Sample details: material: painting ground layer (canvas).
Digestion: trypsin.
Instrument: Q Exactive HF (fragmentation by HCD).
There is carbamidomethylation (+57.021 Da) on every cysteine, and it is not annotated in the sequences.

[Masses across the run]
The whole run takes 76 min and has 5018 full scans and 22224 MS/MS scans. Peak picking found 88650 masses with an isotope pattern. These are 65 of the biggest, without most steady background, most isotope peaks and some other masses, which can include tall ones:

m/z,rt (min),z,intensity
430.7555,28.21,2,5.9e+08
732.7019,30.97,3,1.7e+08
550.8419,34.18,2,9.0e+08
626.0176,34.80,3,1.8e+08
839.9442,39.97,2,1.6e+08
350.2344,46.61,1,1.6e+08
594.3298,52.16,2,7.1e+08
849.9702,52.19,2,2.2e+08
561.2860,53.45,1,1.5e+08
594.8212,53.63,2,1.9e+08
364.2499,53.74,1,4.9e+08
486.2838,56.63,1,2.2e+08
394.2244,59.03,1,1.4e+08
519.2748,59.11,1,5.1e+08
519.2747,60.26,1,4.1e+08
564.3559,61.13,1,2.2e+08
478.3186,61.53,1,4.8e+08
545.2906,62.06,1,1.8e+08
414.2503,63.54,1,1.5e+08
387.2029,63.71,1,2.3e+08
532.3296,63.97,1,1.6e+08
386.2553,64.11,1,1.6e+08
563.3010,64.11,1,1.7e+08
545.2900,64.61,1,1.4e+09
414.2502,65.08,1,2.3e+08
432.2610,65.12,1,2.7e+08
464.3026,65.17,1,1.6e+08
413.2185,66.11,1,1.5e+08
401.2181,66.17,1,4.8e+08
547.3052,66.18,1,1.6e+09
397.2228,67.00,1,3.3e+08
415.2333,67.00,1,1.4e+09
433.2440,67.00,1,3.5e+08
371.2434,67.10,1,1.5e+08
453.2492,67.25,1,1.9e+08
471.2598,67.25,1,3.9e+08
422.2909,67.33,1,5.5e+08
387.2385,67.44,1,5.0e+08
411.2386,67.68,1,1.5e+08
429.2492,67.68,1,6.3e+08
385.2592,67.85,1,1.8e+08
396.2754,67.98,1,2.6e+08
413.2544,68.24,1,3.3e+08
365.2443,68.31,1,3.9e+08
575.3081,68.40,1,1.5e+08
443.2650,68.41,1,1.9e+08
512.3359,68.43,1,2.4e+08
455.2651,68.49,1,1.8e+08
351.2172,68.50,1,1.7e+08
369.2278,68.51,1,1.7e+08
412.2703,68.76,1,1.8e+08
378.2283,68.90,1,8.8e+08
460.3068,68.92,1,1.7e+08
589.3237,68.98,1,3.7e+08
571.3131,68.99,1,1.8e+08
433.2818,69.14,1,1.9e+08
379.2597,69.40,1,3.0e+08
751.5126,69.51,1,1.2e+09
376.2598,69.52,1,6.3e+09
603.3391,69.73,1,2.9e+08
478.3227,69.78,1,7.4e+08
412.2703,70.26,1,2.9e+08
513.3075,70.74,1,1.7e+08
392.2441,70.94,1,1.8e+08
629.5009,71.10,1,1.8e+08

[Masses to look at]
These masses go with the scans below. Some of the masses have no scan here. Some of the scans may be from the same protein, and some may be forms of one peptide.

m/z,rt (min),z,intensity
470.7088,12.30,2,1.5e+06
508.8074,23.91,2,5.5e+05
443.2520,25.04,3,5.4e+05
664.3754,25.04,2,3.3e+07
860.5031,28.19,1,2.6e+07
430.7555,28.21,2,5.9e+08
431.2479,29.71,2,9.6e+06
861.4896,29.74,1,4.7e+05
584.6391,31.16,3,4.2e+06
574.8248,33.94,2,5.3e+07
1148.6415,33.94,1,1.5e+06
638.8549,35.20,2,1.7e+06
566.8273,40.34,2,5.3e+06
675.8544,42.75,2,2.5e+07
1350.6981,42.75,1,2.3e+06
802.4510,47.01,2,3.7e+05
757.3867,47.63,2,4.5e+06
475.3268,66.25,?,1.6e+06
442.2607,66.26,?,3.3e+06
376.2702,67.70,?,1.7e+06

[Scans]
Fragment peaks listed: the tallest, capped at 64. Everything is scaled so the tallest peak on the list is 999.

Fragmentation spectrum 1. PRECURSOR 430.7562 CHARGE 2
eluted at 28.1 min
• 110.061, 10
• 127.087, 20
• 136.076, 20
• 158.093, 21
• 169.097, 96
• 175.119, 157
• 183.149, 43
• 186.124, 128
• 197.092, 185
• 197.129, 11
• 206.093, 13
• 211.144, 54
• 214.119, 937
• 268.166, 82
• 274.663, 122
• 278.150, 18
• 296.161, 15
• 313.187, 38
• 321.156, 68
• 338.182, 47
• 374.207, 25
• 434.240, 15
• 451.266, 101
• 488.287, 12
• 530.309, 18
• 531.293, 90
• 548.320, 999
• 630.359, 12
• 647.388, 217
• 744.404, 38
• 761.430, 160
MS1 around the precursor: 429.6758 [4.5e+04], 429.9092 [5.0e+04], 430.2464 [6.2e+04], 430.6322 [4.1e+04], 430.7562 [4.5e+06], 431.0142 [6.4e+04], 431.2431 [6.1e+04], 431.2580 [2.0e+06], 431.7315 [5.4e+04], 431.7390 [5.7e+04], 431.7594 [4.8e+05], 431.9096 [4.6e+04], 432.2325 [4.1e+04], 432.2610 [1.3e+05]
Likeliest peptide: VNVPLYR 99%
Annotated peaks:
y1 +R: 175.119
y2 +Y: 338.182
y3 +L: 451.266
y4 +P: 548.320
y4 2+: 274.663
y5 +V: 647.388
y6 +N: 761.430
b2 +VN: 214.119
b3 +V: 313.187
y1-NH3: 158.093
y2-NH3: 321.156
y3-NH3: 434.240
y4-H2O: 530.309
y4-NH3: 531.293
y5-NH3: 630.359
y6-NH3: 744.404
b2-NH3: 197.092
b3-NH3: 296.161
a2: 186.124
PL-CO internal: 183.149
VP internal: 197.129
PL internal: 211.144
PLY internal: 374.207
imm. Y: 136.076

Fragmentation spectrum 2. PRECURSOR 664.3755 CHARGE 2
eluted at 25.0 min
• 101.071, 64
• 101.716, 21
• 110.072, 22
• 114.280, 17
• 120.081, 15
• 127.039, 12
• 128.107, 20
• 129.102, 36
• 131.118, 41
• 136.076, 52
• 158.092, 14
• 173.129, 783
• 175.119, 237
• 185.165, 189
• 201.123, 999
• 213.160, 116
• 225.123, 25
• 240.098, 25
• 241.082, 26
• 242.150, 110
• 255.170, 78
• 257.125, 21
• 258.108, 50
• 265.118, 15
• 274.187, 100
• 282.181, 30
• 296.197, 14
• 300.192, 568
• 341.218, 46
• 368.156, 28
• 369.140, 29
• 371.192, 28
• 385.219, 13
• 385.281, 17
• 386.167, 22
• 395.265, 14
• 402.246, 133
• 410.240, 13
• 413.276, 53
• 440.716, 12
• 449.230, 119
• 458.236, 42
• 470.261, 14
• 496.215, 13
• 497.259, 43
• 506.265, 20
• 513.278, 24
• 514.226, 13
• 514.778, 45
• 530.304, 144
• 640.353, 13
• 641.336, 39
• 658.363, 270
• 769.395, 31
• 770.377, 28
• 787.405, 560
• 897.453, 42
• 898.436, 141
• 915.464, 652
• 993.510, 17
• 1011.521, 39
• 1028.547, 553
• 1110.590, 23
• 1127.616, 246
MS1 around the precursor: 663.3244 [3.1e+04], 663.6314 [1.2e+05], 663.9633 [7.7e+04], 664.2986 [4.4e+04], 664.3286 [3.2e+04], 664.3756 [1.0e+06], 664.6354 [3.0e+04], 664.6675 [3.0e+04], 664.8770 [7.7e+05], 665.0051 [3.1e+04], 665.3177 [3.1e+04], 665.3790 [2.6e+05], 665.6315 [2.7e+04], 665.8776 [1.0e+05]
Likeliest peptide: SIVLQEQQQVR 99%
Annotated peaks:
y1 +R: 175.119
y2 +V: 274.187
y3 +Q: 402.246
y4 +Q: 530.304
y5 +Q: 658.363
y6 +E: 787.405
y7 +Q: 915.464
y7 2+: 458.236
y8 +L: 1028.547
y8 2+: 514.778
y9 +V: 1127.616
b2 +SI: 201.123
b3 +V: 300.192
b4 +L: 413.276
y1-NH3: 158.092
y3-NH3: 385.219
y4-NH3: 513.278
y5-NH3: 641.336
y6-H2O: 769.395
y6-NH3: 770.377
y7-H2O: 897.453
y7-NH3: 898.436
y7-H2O 2+: 449.230
y8-NH3: 1011.521
y8-NH3 2+: 506.265
y9-NH3: 1110.590
b3-H2O: 282.181
b4-H2O: 395.265
a2: 173.129
a4: 385.281
IV-CO internal: 185.165
IV internal: 213.160
QE-H2O internal: 240.098
LQ internal: 242.150
QQ internal: 257.125
QE internal: 258.108
VLQ internal: 341.218
QEQ-H2O internal: 368.156
LQE internal: 371.192
QEQ internal: 386.167
VLQE internal: 470.261
QEQQ internal: 514.226
imm. Q: 101.071

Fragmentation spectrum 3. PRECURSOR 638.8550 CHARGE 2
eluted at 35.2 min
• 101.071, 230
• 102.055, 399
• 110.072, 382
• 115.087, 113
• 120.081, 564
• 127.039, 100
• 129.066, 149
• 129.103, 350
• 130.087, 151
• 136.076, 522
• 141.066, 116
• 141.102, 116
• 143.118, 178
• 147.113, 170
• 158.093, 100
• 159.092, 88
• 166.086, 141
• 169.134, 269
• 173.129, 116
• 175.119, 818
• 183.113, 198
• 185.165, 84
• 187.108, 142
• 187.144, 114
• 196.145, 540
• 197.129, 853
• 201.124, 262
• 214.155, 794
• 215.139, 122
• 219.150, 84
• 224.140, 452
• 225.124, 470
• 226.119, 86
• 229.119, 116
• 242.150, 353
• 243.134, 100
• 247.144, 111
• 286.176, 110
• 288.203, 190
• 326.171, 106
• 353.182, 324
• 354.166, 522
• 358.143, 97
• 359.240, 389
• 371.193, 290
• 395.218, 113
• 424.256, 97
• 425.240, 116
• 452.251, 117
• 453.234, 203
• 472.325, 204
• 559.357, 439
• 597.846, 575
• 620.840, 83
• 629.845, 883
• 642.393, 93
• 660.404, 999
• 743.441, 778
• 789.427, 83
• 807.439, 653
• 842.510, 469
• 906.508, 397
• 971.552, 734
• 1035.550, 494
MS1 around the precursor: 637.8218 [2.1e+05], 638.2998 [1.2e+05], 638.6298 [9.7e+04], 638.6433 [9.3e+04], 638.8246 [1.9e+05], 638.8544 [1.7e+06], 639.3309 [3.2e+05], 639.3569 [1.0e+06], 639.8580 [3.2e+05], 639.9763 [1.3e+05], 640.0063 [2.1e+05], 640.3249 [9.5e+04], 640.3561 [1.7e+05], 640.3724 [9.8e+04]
Likeliest peptide: QLEVM[Oxidation]TSIALR 99%
Annotated peaks:
y1 +R: 175.119
y2 +L: 288.203
y3 +A: 359.240
y4 +I: 472.325
y5 +S: 559.357
y6 +T: 660.404
y7 +M[Oxidation]: 807.439
y8 +V: 906.508
y9 +E: 1035.550
b2 +QL: 242.150
b3 +E: 371.193
y1-NH3: 158.093
y6-H2O: 642.393
y7-CH4SO: 743.441
y7-H2O: 789.427
y7-H2O 2+: 395.218
y8-CH4SO: 842.510
y9-CH4SO: 971.552
b2-H2O: 224.140
b2-NH3: 225.124
b3-H2O: 353.182
b3-NH3: 354.166
b4-H2O: 452.251
b4-NH3: 453.234
a1: 101.071
a2: 214.155
precursor-H2O 2+: 629.845
SI-CO internal: 173.129
SI-H2O internal: 183.113
SI internal: 201.124
LE-CO internal: 215.139
EV internal: 229.119
LE internal: 243.134
imm. E: 102.055

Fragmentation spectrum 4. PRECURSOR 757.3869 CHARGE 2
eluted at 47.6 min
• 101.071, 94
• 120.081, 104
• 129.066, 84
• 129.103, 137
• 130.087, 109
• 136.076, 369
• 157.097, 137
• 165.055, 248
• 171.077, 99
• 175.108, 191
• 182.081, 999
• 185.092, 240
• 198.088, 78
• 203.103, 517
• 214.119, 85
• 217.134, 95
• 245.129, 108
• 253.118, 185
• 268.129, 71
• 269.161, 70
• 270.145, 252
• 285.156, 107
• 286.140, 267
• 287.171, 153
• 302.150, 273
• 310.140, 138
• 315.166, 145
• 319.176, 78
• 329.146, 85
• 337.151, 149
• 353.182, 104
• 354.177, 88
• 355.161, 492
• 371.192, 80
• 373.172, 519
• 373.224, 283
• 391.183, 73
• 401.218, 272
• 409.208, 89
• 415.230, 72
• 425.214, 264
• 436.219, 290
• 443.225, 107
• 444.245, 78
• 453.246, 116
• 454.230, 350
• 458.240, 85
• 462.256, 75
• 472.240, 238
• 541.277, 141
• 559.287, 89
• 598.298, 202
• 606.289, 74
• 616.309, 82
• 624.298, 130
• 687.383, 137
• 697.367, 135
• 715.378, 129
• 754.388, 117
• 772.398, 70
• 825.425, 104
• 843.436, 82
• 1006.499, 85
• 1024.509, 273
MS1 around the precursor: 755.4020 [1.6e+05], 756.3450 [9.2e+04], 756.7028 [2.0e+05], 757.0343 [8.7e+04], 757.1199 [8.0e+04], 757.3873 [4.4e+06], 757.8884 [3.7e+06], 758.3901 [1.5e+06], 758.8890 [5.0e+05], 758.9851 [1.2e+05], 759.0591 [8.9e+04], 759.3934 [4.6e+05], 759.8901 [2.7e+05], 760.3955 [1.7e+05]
Likeliest peptide: TTTSVPFGVSAGVGAY 85%; or TTTSVPFGVGTGVGAY 5%
Another sequence also explains some of the peaks.
Annotated peaks for the first candidate:
y1 +Y: 182.081
y2 +A: 253.118
y3 +G: 310.140
y4 +V: 409.208
y7 +SAG: 624.298
y11: 1024.509
b2 +TT: 203.103
b4 +TS: 391.183
y7-H2O: 606.289
y11-H2O: 1006.499
b2-H2O: 185.092
b3-H2O: 286.140
b4-H2O: 373.172
b5-H2O: 472.240
a2: 175.108
AG-CO internal: 101.071
AG internal: 129.066
GV-CO internal: 129.103
GV internal: 157.097
GVG internal: 214.119
PF-CO internal: 217.134
PF internal: 245.129
AGVG internal: 285.156
PFG internal: 302.150
GVSA internal: 315.166
VPFG internal: 401.218
PFGVSA internal: 559.287
imm. F: 120.081
imm. Y: 136.076

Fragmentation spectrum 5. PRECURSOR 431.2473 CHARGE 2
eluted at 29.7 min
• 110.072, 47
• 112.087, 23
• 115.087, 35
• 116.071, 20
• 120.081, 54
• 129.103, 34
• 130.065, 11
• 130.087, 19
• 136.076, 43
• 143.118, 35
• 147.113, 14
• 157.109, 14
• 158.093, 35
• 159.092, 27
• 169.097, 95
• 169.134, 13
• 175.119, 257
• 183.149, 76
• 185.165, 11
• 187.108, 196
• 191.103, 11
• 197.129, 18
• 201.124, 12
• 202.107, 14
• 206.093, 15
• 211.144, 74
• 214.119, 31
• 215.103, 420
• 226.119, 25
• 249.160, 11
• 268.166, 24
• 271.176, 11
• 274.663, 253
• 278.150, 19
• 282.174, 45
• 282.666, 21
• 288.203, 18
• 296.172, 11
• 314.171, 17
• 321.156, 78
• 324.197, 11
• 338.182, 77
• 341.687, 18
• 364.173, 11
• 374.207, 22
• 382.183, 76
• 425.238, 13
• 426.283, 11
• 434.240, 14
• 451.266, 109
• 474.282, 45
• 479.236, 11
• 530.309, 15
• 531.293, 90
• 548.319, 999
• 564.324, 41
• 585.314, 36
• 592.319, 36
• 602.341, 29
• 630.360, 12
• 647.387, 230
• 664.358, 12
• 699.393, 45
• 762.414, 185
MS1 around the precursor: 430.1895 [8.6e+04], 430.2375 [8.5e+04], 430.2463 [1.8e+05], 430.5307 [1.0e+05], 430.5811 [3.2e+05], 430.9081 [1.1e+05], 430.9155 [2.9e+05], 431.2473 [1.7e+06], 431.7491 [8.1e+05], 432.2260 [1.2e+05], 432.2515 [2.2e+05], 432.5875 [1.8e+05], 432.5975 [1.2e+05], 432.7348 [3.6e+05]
Against scan 1, the neutral mass is about 0.98 Da heavier. The peaks in common include scan 1's y1, y2, y3, y4, y4 2+ and y5. Shifted by that mass: scan 1's b2 to 215.103, b3 to 314.171, y6 to 762.414.
Likeliest peptide: VN[Deamidated]VPLYR 99%
Annotated peaks:
y1 +R: 175.119
y2 +Y: 338.182
y3 +L: 451.266
y4 +P: 548.319
y4 2+: 274.663
y5 +V: 647.387
y5 2+: 324.197
y6 +N[Deamidated]: 762.414
b2 +VN[Deamidated]: 215.103
b3 +V: 314.171
y1-H2O: 157.109
y1-NH3: 158.093
y2-NH3: 321.156
y3-NH3: 434.240
y4-H2O: 530.309
y4-NH3: 531.293
y5-NH3: 630.360
a2: 187.108
VP-CO internal: 169.134
PL-CO internal: 183.149
VP internal: 197.129
PL internal: 211.144
PLY internal: 374.207
N[Deamidated]VPL internal: 425.238
imm. R-NH3: 112.087
imm. Y: 136.076

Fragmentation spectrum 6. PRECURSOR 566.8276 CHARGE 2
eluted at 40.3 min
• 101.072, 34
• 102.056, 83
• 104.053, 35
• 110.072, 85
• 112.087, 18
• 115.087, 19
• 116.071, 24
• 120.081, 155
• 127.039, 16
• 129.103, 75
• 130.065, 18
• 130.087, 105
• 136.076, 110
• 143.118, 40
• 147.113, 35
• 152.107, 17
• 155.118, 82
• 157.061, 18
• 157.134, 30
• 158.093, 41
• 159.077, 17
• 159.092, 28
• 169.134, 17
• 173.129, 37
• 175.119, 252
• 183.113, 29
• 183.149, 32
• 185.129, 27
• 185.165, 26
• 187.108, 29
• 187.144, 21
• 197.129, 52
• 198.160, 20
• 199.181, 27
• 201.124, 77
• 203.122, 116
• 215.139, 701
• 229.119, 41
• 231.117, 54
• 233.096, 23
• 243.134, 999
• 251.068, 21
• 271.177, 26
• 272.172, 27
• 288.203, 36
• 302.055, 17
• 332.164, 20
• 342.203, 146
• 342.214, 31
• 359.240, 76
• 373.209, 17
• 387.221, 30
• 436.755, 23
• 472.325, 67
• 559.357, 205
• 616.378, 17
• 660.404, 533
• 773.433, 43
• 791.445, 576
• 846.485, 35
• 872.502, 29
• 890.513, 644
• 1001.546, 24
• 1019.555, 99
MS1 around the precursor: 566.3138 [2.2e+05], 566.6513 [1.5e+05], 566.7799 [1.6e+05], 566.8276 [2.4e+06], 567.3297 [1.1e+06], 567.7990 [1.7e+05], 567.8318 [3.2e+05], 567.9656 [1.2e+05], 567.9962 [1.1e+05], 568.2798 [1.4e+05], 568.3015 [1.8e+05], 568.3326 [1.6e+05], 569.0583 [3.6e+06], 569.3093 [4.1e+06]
Against scan 3, the neutral mass is about 144.05 Da lighter. The peaks in common include that scan's y1, y2, y3, y4, y5 and y6.
Likeliest peptide: LEVMTSIALR 99%
Annotated peaks:
y1 +R: 175.119
y2 +L: 288.203
y3 +A: 359.240
y4 +I: 472.325
y5 +S: 559.357
y6 +T: 660.404
y7 +M: 791.445
y8 +V: 890.513
y9 +E: 1019.555
b2 +LE: 243.134
b3 +V: 342.203
y1-NH3: 158.093
y2-NH3: 271.177
y3-NH3: 342.214
y7-H2O: 773.433
y7-H2O 2+: 387.221
y8-H2O: 872.502
y8-H2O 2+: 436.755
y9-H2O: 1001.546
a2: 215.139
IA-CO internal: 157.134
SI-CO internal: 173.129
SI-H2O internal: 183.113
IA internal: 185.129
SI internal: 201.124
VM-CO internal: 203.122
EV internal: 229.119
VM internal: 231.117
MT internal: 233.096
VMT internal: 332.164
TSIA internal: 373.209
imm. E: 102.056
imm. M: 104.053
imm. R-NH3: 112.087

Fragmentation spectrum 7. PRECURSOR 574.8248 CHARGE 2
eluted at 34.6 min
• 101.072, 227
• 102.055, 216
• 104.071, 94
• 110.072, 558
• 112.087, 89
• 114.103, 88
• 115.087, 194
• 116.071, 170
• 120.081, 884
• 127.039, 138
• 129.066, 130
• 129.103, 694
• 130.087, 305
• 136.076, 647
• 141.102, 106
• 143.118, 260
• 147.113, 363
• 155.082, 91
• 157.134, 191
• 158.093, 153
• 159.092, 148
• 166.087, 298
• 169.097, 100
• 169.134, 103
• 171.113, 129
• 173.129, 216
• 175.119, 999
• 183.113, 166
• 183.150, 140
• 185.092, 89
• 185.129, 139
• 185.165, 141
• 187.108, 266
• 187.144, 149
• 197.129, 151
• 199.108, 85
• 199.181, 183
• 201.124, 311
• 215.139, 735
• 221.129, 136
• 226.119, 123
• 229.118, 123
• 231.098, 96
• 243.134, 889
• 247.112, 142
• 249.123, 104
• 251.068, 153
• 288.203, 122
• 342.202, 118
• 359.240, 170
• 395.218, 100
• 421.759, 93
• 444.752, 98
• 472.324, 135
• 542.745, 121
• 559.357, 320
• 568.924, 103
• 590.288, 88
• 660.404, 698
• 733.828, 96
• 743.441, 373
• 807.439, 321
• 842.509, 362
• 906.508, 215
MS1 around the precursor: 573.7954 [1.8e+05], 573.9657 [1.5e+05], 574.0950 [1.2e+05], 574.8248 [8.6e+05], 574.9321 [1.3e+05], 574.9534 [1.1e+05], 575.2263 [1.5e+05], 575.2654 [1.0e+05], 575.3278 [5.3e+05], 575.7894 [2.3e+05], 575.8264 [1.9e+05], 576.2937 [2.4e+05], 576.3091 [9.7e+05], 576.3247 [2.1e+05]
Compared with scan 6, the neutral mass is about 15.99 Da heavier. Shared peaks include scan 6's b2, b3, y1, y2, y3, y4, y5 and y6. Moved by the same mass: that scan's y7 to 807.439, y8 to 906.508.
Likeliest peptide: LEVM[Oxidation]TSIALR 99%
Annotated peaks:
y1 +R: 175.119
y2 +L: 288.203
y3 +A: 359.240
y4 +I: 472.324
y5 +S: 559.357
y6 +T: 660.404
y7 +M[Oxidation]: 807.439
y8 +V: 906.508
b2 +LE: 243.134
b3 +V: 342.202
b5 +M[Oxidation]T: 590.288
y1-NH3: 158.093
y7-CH4SO: 743.441
y7-H2O 2+: 395.218
y8-CH4SO: 842.509
y8-H2O 2+: 444.752
a2: 215.139
imm. E: 102.055
imm. R-NH3: 112.087

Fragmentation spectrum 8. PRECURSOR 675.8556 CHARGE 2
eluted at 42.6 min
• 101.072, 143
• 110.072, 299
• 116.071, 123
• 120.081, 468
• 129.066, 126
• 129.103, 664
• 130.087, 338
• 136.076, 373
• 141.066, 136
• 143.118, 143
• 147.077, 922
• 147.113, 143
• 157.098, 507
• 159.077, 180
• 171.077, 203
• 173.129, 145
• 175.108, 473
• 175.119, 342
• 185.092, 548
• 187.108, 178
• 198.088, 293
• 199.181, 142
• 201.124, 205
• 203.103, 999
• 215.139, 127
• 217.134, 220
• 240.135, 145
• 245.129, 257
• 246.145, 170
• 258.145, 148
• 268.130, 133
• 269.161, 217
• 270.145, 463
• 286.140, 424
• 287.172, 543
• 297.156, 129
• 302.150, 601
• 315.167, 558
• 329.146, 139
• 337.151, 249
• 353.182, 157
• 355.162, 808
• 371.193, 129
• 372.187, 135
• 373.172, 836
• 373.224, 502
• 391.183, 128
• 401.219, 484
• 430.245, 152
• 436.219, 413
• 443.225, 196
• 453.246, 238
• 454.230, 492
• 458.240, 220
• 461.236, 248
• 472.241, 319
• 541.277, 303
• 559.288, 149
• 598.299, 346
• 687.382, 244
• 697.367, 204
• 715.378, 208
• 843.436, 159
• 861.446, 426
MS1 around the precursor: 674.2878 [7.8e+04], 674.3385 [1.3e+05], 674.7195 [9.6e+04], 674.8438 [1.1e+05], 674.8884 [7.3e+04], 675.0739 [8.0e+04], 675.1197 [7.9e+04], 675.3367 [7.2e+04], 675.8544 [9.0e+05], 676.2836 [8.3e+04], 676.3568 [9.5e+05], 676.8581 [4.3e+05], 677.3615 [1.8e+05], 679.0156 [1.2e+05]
Likeliest peptide: TTTSVPFGVGTGVGA 90%
Annotated peaks:
y2 +GA: 147.077
y3 +V: 246.145
y6 +GTG: 461.236
y10: 861.446
b2 +TT: 203.103
b4 +TS: 391.183
y2-H2O: 129.066
y6-H2O: 443.225
y10-H2O: 843.436
b2-H2O: 185.092
b3-H2O: 286.140
b4-H2O: 373.172
b5-H2O: 472.241
a2: 175.108
VGT-H2O internal: 240.135
VGT internal: 258.145
PFG internal: 302.150
GVGT internal: 315.167
VPFG internal: 401.219
PFGVG internal: 458.240
PFGVGT internal: 559.288
imm. F: 120.081

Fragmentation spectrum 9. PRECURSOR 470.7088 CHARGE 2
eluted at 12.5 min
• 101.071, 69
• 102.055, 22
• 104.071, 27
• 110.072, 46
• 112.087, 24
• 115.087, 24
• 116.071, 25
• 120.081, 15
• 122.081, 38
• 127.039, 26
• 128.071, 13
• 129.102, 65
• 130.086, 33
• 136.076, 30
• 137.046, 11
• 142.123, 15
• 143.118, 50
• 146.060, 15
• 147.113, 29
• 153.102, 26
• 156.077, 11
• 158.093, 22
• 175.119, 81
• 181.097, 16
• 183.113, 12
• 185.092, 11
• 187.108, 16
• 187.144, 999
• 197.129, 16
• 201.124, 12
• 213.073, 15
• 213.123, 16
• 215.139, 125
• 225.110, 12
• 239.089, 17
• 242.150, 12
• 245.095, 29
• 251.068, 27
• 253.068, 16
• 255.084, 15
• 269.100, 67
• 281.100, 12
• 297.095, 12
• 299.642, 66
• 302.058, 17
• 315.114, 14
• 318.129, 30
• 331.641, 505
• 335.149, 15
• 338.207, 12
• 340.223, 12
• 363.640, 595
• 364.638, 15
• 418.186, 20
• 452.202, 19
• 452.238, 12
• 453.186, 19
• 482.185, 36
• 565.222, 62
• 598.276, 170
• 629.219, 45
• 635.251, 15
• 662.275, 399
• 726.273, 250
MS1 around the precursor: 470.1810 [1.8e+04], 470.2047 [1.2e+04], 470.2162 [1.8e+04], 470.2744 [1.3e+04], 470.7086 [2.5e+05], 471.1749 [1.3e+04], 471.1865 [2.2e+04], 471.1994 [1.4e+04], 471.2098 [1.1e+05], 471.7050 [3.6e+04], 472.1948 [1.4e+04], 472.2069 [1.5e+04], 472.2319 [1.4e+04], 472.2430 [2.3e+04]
Likeliest peptide: TLPM[Oxidation]M[Oxidation]CR 85%
Annotated peaks:
y1 +R: 175.119
y2 +C: 335.149
y3 +M[Oxidation]: 482.185
y4 +M[Oxidation]: 629.219
y4 2+: 315.114
y5 +P: 726.273
y5 2+: 363.640
b2 +TL: 215.139
y1-NH3: 158.093
y3-CH4SO: 418.186
y4-CH4SO: 565.222
y5-CH4SO: 662.275
y5-CH4SO 2+: 331.641
b2-H2O: 197.129
a2: 187.144
PM[Oxidation] internal: 245.095
imm. R-NH3: 112.087

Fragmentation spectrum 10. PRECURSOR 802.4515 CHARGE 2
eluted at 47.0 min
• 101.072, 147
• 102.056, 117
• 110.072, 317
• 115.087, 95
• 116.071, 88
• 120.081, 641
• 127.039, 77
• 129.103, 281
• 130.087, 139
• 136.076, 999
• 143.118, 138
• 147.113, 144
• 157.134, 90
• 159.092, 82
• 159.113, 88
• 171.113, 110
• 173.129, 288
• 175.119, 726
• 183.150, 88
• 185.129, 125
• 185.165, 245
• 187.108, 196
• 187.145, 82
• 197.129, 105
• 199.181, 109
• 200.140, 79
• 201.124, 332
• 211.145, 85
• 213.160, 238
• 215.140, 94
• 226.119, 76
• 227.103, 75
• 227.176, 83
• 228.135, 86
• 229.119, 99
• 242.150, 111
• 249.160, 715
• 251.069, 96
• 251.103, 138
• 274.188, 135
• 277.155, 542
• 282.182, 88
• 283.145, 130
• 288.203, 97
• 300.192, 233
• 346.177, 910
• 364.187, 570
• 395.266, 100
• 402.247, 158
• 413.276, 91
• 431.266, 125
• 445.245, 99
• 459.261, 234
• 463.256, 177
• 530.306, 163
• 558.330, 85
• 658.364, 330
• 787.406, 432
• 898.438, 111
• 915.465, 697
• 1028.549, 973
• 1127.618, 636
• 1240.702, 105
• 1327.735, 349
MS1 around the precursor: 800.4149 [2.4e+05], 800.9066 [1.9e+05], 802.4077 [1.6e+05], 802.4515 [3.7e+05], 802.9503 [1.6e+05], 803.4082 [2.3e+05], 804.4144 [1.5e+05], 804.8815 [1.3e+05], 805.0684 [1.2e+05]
Against scan 2, this peptide measures about 276.15 Da heavier. Recurring here: scan 2's y2, y3, y4, y5, y6, y7, y8 and y9.
Likeliest peptide: IYSIVLQEQQQVR 99%
Annotated peaks:
y1 +R: 175.119
y2 +V: 274.188
y3 +Q: 402.247
y4 +Q: 530.306
y5 +Q: 658.364
y6 +E: 787.406
y7 +Q: 915.465
y8 +L: 1028.549
y9 +V: 1127.618
y10 +I: 1240.702
y11 +S: 1327.735
b2 +IY: 277.155
b3 +S: 364.187
y7-NH3: 898.438
b3-H2O: 346.177
b4-H2O: 459.261
b5-H2O: 558.330
a2: 249.160
SI-CO internal: 173.129
IV-CO internal: 185.165
QV-CO internal: 200.140
SI internal: 201.124
IV internal: 213.160
QV internal: 228.135
LQ internal: 242.150
YS internal: 251.103
SIV-H2O internal: 282.182
SIV internal: 300.192
SIVL internal: 413.276
YSIV internal: 463.256
imm. Q: 101.072
imm. E: 102.056
imm. Y: 136.076

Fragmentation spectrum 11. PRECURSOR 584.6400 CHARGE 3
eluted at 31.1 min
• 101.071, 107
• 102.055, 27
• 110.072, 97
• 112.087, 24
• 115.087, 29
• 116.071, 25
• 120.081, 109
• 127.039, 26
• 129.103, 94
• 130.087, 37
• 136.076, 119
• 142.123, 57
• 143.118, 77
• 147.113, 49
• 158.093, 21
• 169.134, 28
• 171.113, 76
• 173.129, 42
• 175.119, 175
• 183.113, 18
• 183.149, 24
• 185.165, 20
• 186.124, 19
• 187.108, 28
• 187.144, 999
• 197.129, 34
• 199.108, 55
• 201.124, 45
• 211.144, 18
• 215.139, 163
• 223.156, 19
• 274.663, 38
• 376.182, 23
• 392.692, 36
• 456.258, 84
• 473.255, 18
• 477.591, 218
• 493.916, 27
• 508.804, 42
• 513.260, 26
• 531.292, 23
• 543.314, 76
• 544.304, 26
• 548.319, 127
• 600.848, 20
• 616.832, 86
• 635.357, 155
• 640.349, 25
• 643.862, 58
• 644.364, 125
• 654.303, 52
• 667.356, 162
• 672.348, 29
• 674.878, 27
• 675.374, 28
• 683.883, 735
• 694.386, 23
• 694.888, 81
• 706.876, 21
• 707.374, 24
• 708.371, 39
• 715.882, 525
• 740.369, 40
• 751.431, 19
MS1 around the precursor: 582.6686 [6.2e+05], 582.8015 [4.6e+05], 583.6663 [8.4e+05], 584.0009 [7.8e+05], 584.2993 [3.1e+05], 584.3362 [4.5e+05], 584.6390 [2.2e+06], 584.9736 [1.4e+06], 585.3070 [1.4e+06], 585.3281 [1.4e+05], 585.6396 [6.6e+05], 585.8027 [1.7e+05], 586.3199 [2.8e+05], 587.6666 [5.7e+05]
Likeliest peptide: TLPMMCRVNVPLYR as its M+2 isotope 50%
Annotated peaks:
y1 +R: 175.119
y4 +PLY: 548.319
y4 2+: 274.663
y8 2+: 508.804
b2 +TL: 215.139
y1-NH3: 158.093
y4-NH3: 531.292
b2-H2O: 197.129
a2: 187.144
imm. R-NH3: 112.087
imm. Y: 136.076

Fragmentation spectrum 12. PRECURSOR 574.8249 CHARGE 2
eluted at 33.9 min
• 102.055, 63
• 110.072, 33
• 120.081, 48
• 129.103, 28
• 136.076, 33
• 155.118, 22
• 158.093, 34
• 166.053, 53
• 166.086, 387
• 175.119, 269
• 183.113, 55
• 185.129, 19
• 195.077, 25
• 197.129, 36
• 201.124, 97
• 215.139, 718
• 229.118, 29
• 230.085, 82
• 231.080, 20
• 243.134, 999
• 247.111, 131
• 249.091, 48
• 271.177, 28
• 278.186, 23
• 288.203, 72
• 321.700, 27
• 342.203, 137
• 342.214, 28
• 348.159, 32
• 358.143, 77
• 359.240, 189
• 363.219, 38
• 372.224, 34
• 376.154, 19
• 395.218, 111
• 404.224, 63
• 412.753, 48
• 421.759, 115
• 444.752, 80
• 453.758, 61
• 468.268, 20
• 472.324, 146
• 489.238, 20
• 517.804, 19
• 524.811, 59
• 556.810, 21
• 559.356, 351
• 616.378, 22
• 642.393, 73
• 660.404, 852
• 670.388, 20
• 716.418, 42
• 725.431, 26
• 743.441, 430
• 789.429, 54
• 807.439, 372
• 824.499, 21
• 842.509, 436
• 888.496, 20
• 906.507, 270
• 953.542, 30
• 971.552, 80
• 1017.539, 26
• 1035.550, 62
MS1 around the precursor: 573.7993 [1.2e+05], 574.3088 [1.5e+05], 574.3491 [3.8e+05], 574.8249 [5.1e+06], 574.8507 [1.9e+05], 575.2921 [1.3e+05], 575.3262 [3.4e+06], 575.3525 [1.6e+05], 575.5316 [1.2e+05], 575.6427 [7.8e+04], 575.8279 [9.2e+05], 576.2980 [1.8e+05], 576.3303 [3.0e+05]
Same precursor as scan 7. Recurring here: that scan's y1, y2, y3, y4, y5, y6, y7 and y8.
Likeliest peptide: LEVM[Oxidation]TSIALR 99%
Annotated peaks:
y1 +R: 175.119
y2 +L: 288.203
y3 +A: 359.240
y4 +I: 472.324
y5 +S: 559.356
y6 +T: 660.404
y7 +M[Oxidation]: 807.439
y7 2+: 404.224
y8 +V: 906.507
y8 2+: 453.758
y9 +E: 1035.550
b2 +LE: 243.134
b3 +V: 342.203
b4 +M[Oxidation]: 489.238
y1-NH3: 158.093
y2-NH3: 271.177
y3-NH3: 342.214
y6-H2O: 642.393
y6-H2O 2+: 321.700
y7-CH4SO: 743.441
y7-H2O: 789.429
y7-CH4SO 2+: 372.224
y7-H2O 2+: 395.218
y8-CH4SO: 842.509
y8-H2O: 888.496
y8-CH4SO 2+: 421.759
y8-H2O 2+: 444.752
y9-CH4SO: 971.552
y9-H2O: 1017.539
a2: 215.139
SI-H2O internal: 183.113
IA internal: 185.129
SI internal: 201.124
EV internal: 229.118
M[Oxidation]T-H2O internal: 231.080
VM[Oxidation] internal: 247.111
M[Oxidation]T internal: 249.091
VM[Oxidation]T internal: 348.159
EVM[Oxidation]-H2O internal: 358.143
EVM[Oxidation] internal: 376.154
imm. E: 102.055

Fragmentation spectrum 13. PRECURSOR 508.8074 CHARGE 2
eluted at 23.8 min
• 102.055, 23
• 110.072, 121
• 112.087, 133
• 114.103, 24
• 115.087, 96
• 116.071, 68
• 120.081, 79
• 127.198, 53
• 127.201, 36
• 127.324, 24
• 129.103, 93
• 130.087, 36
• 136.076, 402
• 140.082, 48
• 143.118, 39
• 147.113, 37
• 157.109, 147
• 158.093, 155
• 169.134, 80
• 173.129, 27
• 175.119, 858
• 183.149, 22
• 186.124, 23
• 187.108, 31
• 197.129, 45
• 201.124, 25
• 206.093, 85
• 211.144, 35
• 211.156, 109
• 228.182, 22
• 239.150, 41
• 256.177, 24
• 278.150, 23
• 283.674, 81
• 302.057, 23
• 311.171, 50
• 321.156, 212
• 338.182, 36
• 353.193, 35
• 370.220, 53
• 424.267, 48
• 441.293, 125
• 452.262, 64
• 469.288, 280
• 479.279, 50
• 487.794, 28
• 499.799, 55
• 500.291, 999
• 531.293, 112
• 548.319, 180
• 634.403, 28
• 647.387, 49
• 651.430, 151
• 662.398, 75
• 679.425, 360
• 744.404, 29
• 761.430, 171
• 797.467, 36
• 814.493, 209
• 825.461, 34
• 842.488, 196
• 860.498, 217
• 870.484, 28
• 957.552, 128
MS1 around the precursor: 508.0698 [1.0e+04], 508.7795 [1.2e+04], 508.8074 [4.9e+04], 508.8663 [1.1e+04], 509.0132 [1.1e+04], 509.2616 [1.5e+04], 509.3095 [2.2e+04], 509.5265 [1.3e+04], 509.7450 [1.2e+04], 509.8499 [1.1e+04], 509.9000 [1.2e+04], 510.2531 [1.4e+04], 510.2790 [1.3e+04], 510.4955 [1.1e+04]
Compared with scan 1, this peptide measures about 156.10 Da heavier. The peaks in common include scan 1's y1, y2, y4, y5 and y6. Moved by the same mass: that scan's b2 to 370.220 (b3 here), b3 to 469.288 (b4 here).
Likeliest peptide: RVNVPLYR 99%
Annotated peaks:
y1 +R: 175.119
y2 +Y: 338.182
y4 +PL: 548.319
y5 +V: 647.387
y6 +N: 761.430
y7 +V: 860.498
b2 +RV: 256.177
b3 +N: 370.220
b4 +V: 469.288
b5 2+ +P: 283.674
b6 +L: 679.425
b7 +Y: 842.488
y1-H2O: 157.109
y1-NH3: 158.093
y2-NH3: 321.156
y4-NH3: 531.293
y6-NH3: 744.404
b2-NH3: 239.150
b3-NH3: 353.193
b4-NH3: 452.262
b6-NH3: 662.398
b7-NH3: 825.461
a2: 228.182
a4: 441.293
a6: 651.430
a7: 814.493
precursor-H2O 2+: 499.799
precursor-NH3 2+: 500.291
VP-CO internal: 169.134
PL-CO internal: 183.149
VP internal: 197.129
PL internal: 211.144
NVP internal: 311.171
imm. R-NH3: 112.087
imm. Y: 136.076

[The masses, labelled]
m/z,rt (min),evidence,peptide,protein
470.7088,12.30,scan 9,TLPM[Oxidation]M[Oxidation]CR,GluB3-1
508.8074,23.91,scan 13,RVNVPLYR,GluB3-1
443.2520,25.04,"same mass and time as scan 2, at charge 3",SIVLQEQQQVR,GluB3-1
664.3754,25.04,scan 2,SIVLQEQQQVR,GluB3-1
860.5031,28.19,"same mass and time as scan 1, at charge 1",VNVPLYR,GluB3-1
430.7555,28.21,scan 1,VNVPLYR,GluB3-1
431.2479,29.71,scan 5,VN[Deamidated]VPLYR,GluB3-1
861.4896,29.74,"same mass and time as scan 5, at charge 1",VN[Deamidated]VPLYR,GluB3-1
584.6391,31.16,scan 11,TLPMMCRVNVPLYR as its M+2 isotope (uncertain),"GluB3-1, if the peptide is right"
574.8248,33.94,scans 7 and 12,LEVM[Oxidation]TSIALR,GluB3-1
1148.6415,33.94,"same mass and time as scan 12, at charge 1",LEVM[Oxidation]TSIALR,GluB3-1
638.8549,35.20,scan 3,QLEVM[Oxidation]TSIALR,GluB3-1
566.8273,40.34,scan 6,LEVMTSIALR,GluB3-1
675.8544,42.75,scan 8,TTTSVPFGVGTGVGA,GluB3-1
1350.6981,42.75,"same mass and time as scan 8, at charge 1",TTTSVPFGVGTGVGA,GluB3-1
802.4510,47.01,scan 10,IYSIVLQEQQQVR,GluB3-1
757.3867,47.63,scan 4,TTTSVPFGVSAGVGAY,-
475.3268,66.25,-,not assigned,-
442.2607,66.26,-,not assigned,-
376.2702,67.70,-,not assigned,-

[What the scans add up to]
- Scans 1, 2, 3, 5, 6, 7, 8, 9, 10, 12 and 13: 8 peptides of Low molecular weight glutenin subunit (GluB3-1, B2Y2Q2, Triticum aestivum). These scans cover residues 263-275 and 325-364 of its 365 residues. Scan 11 may belong here too.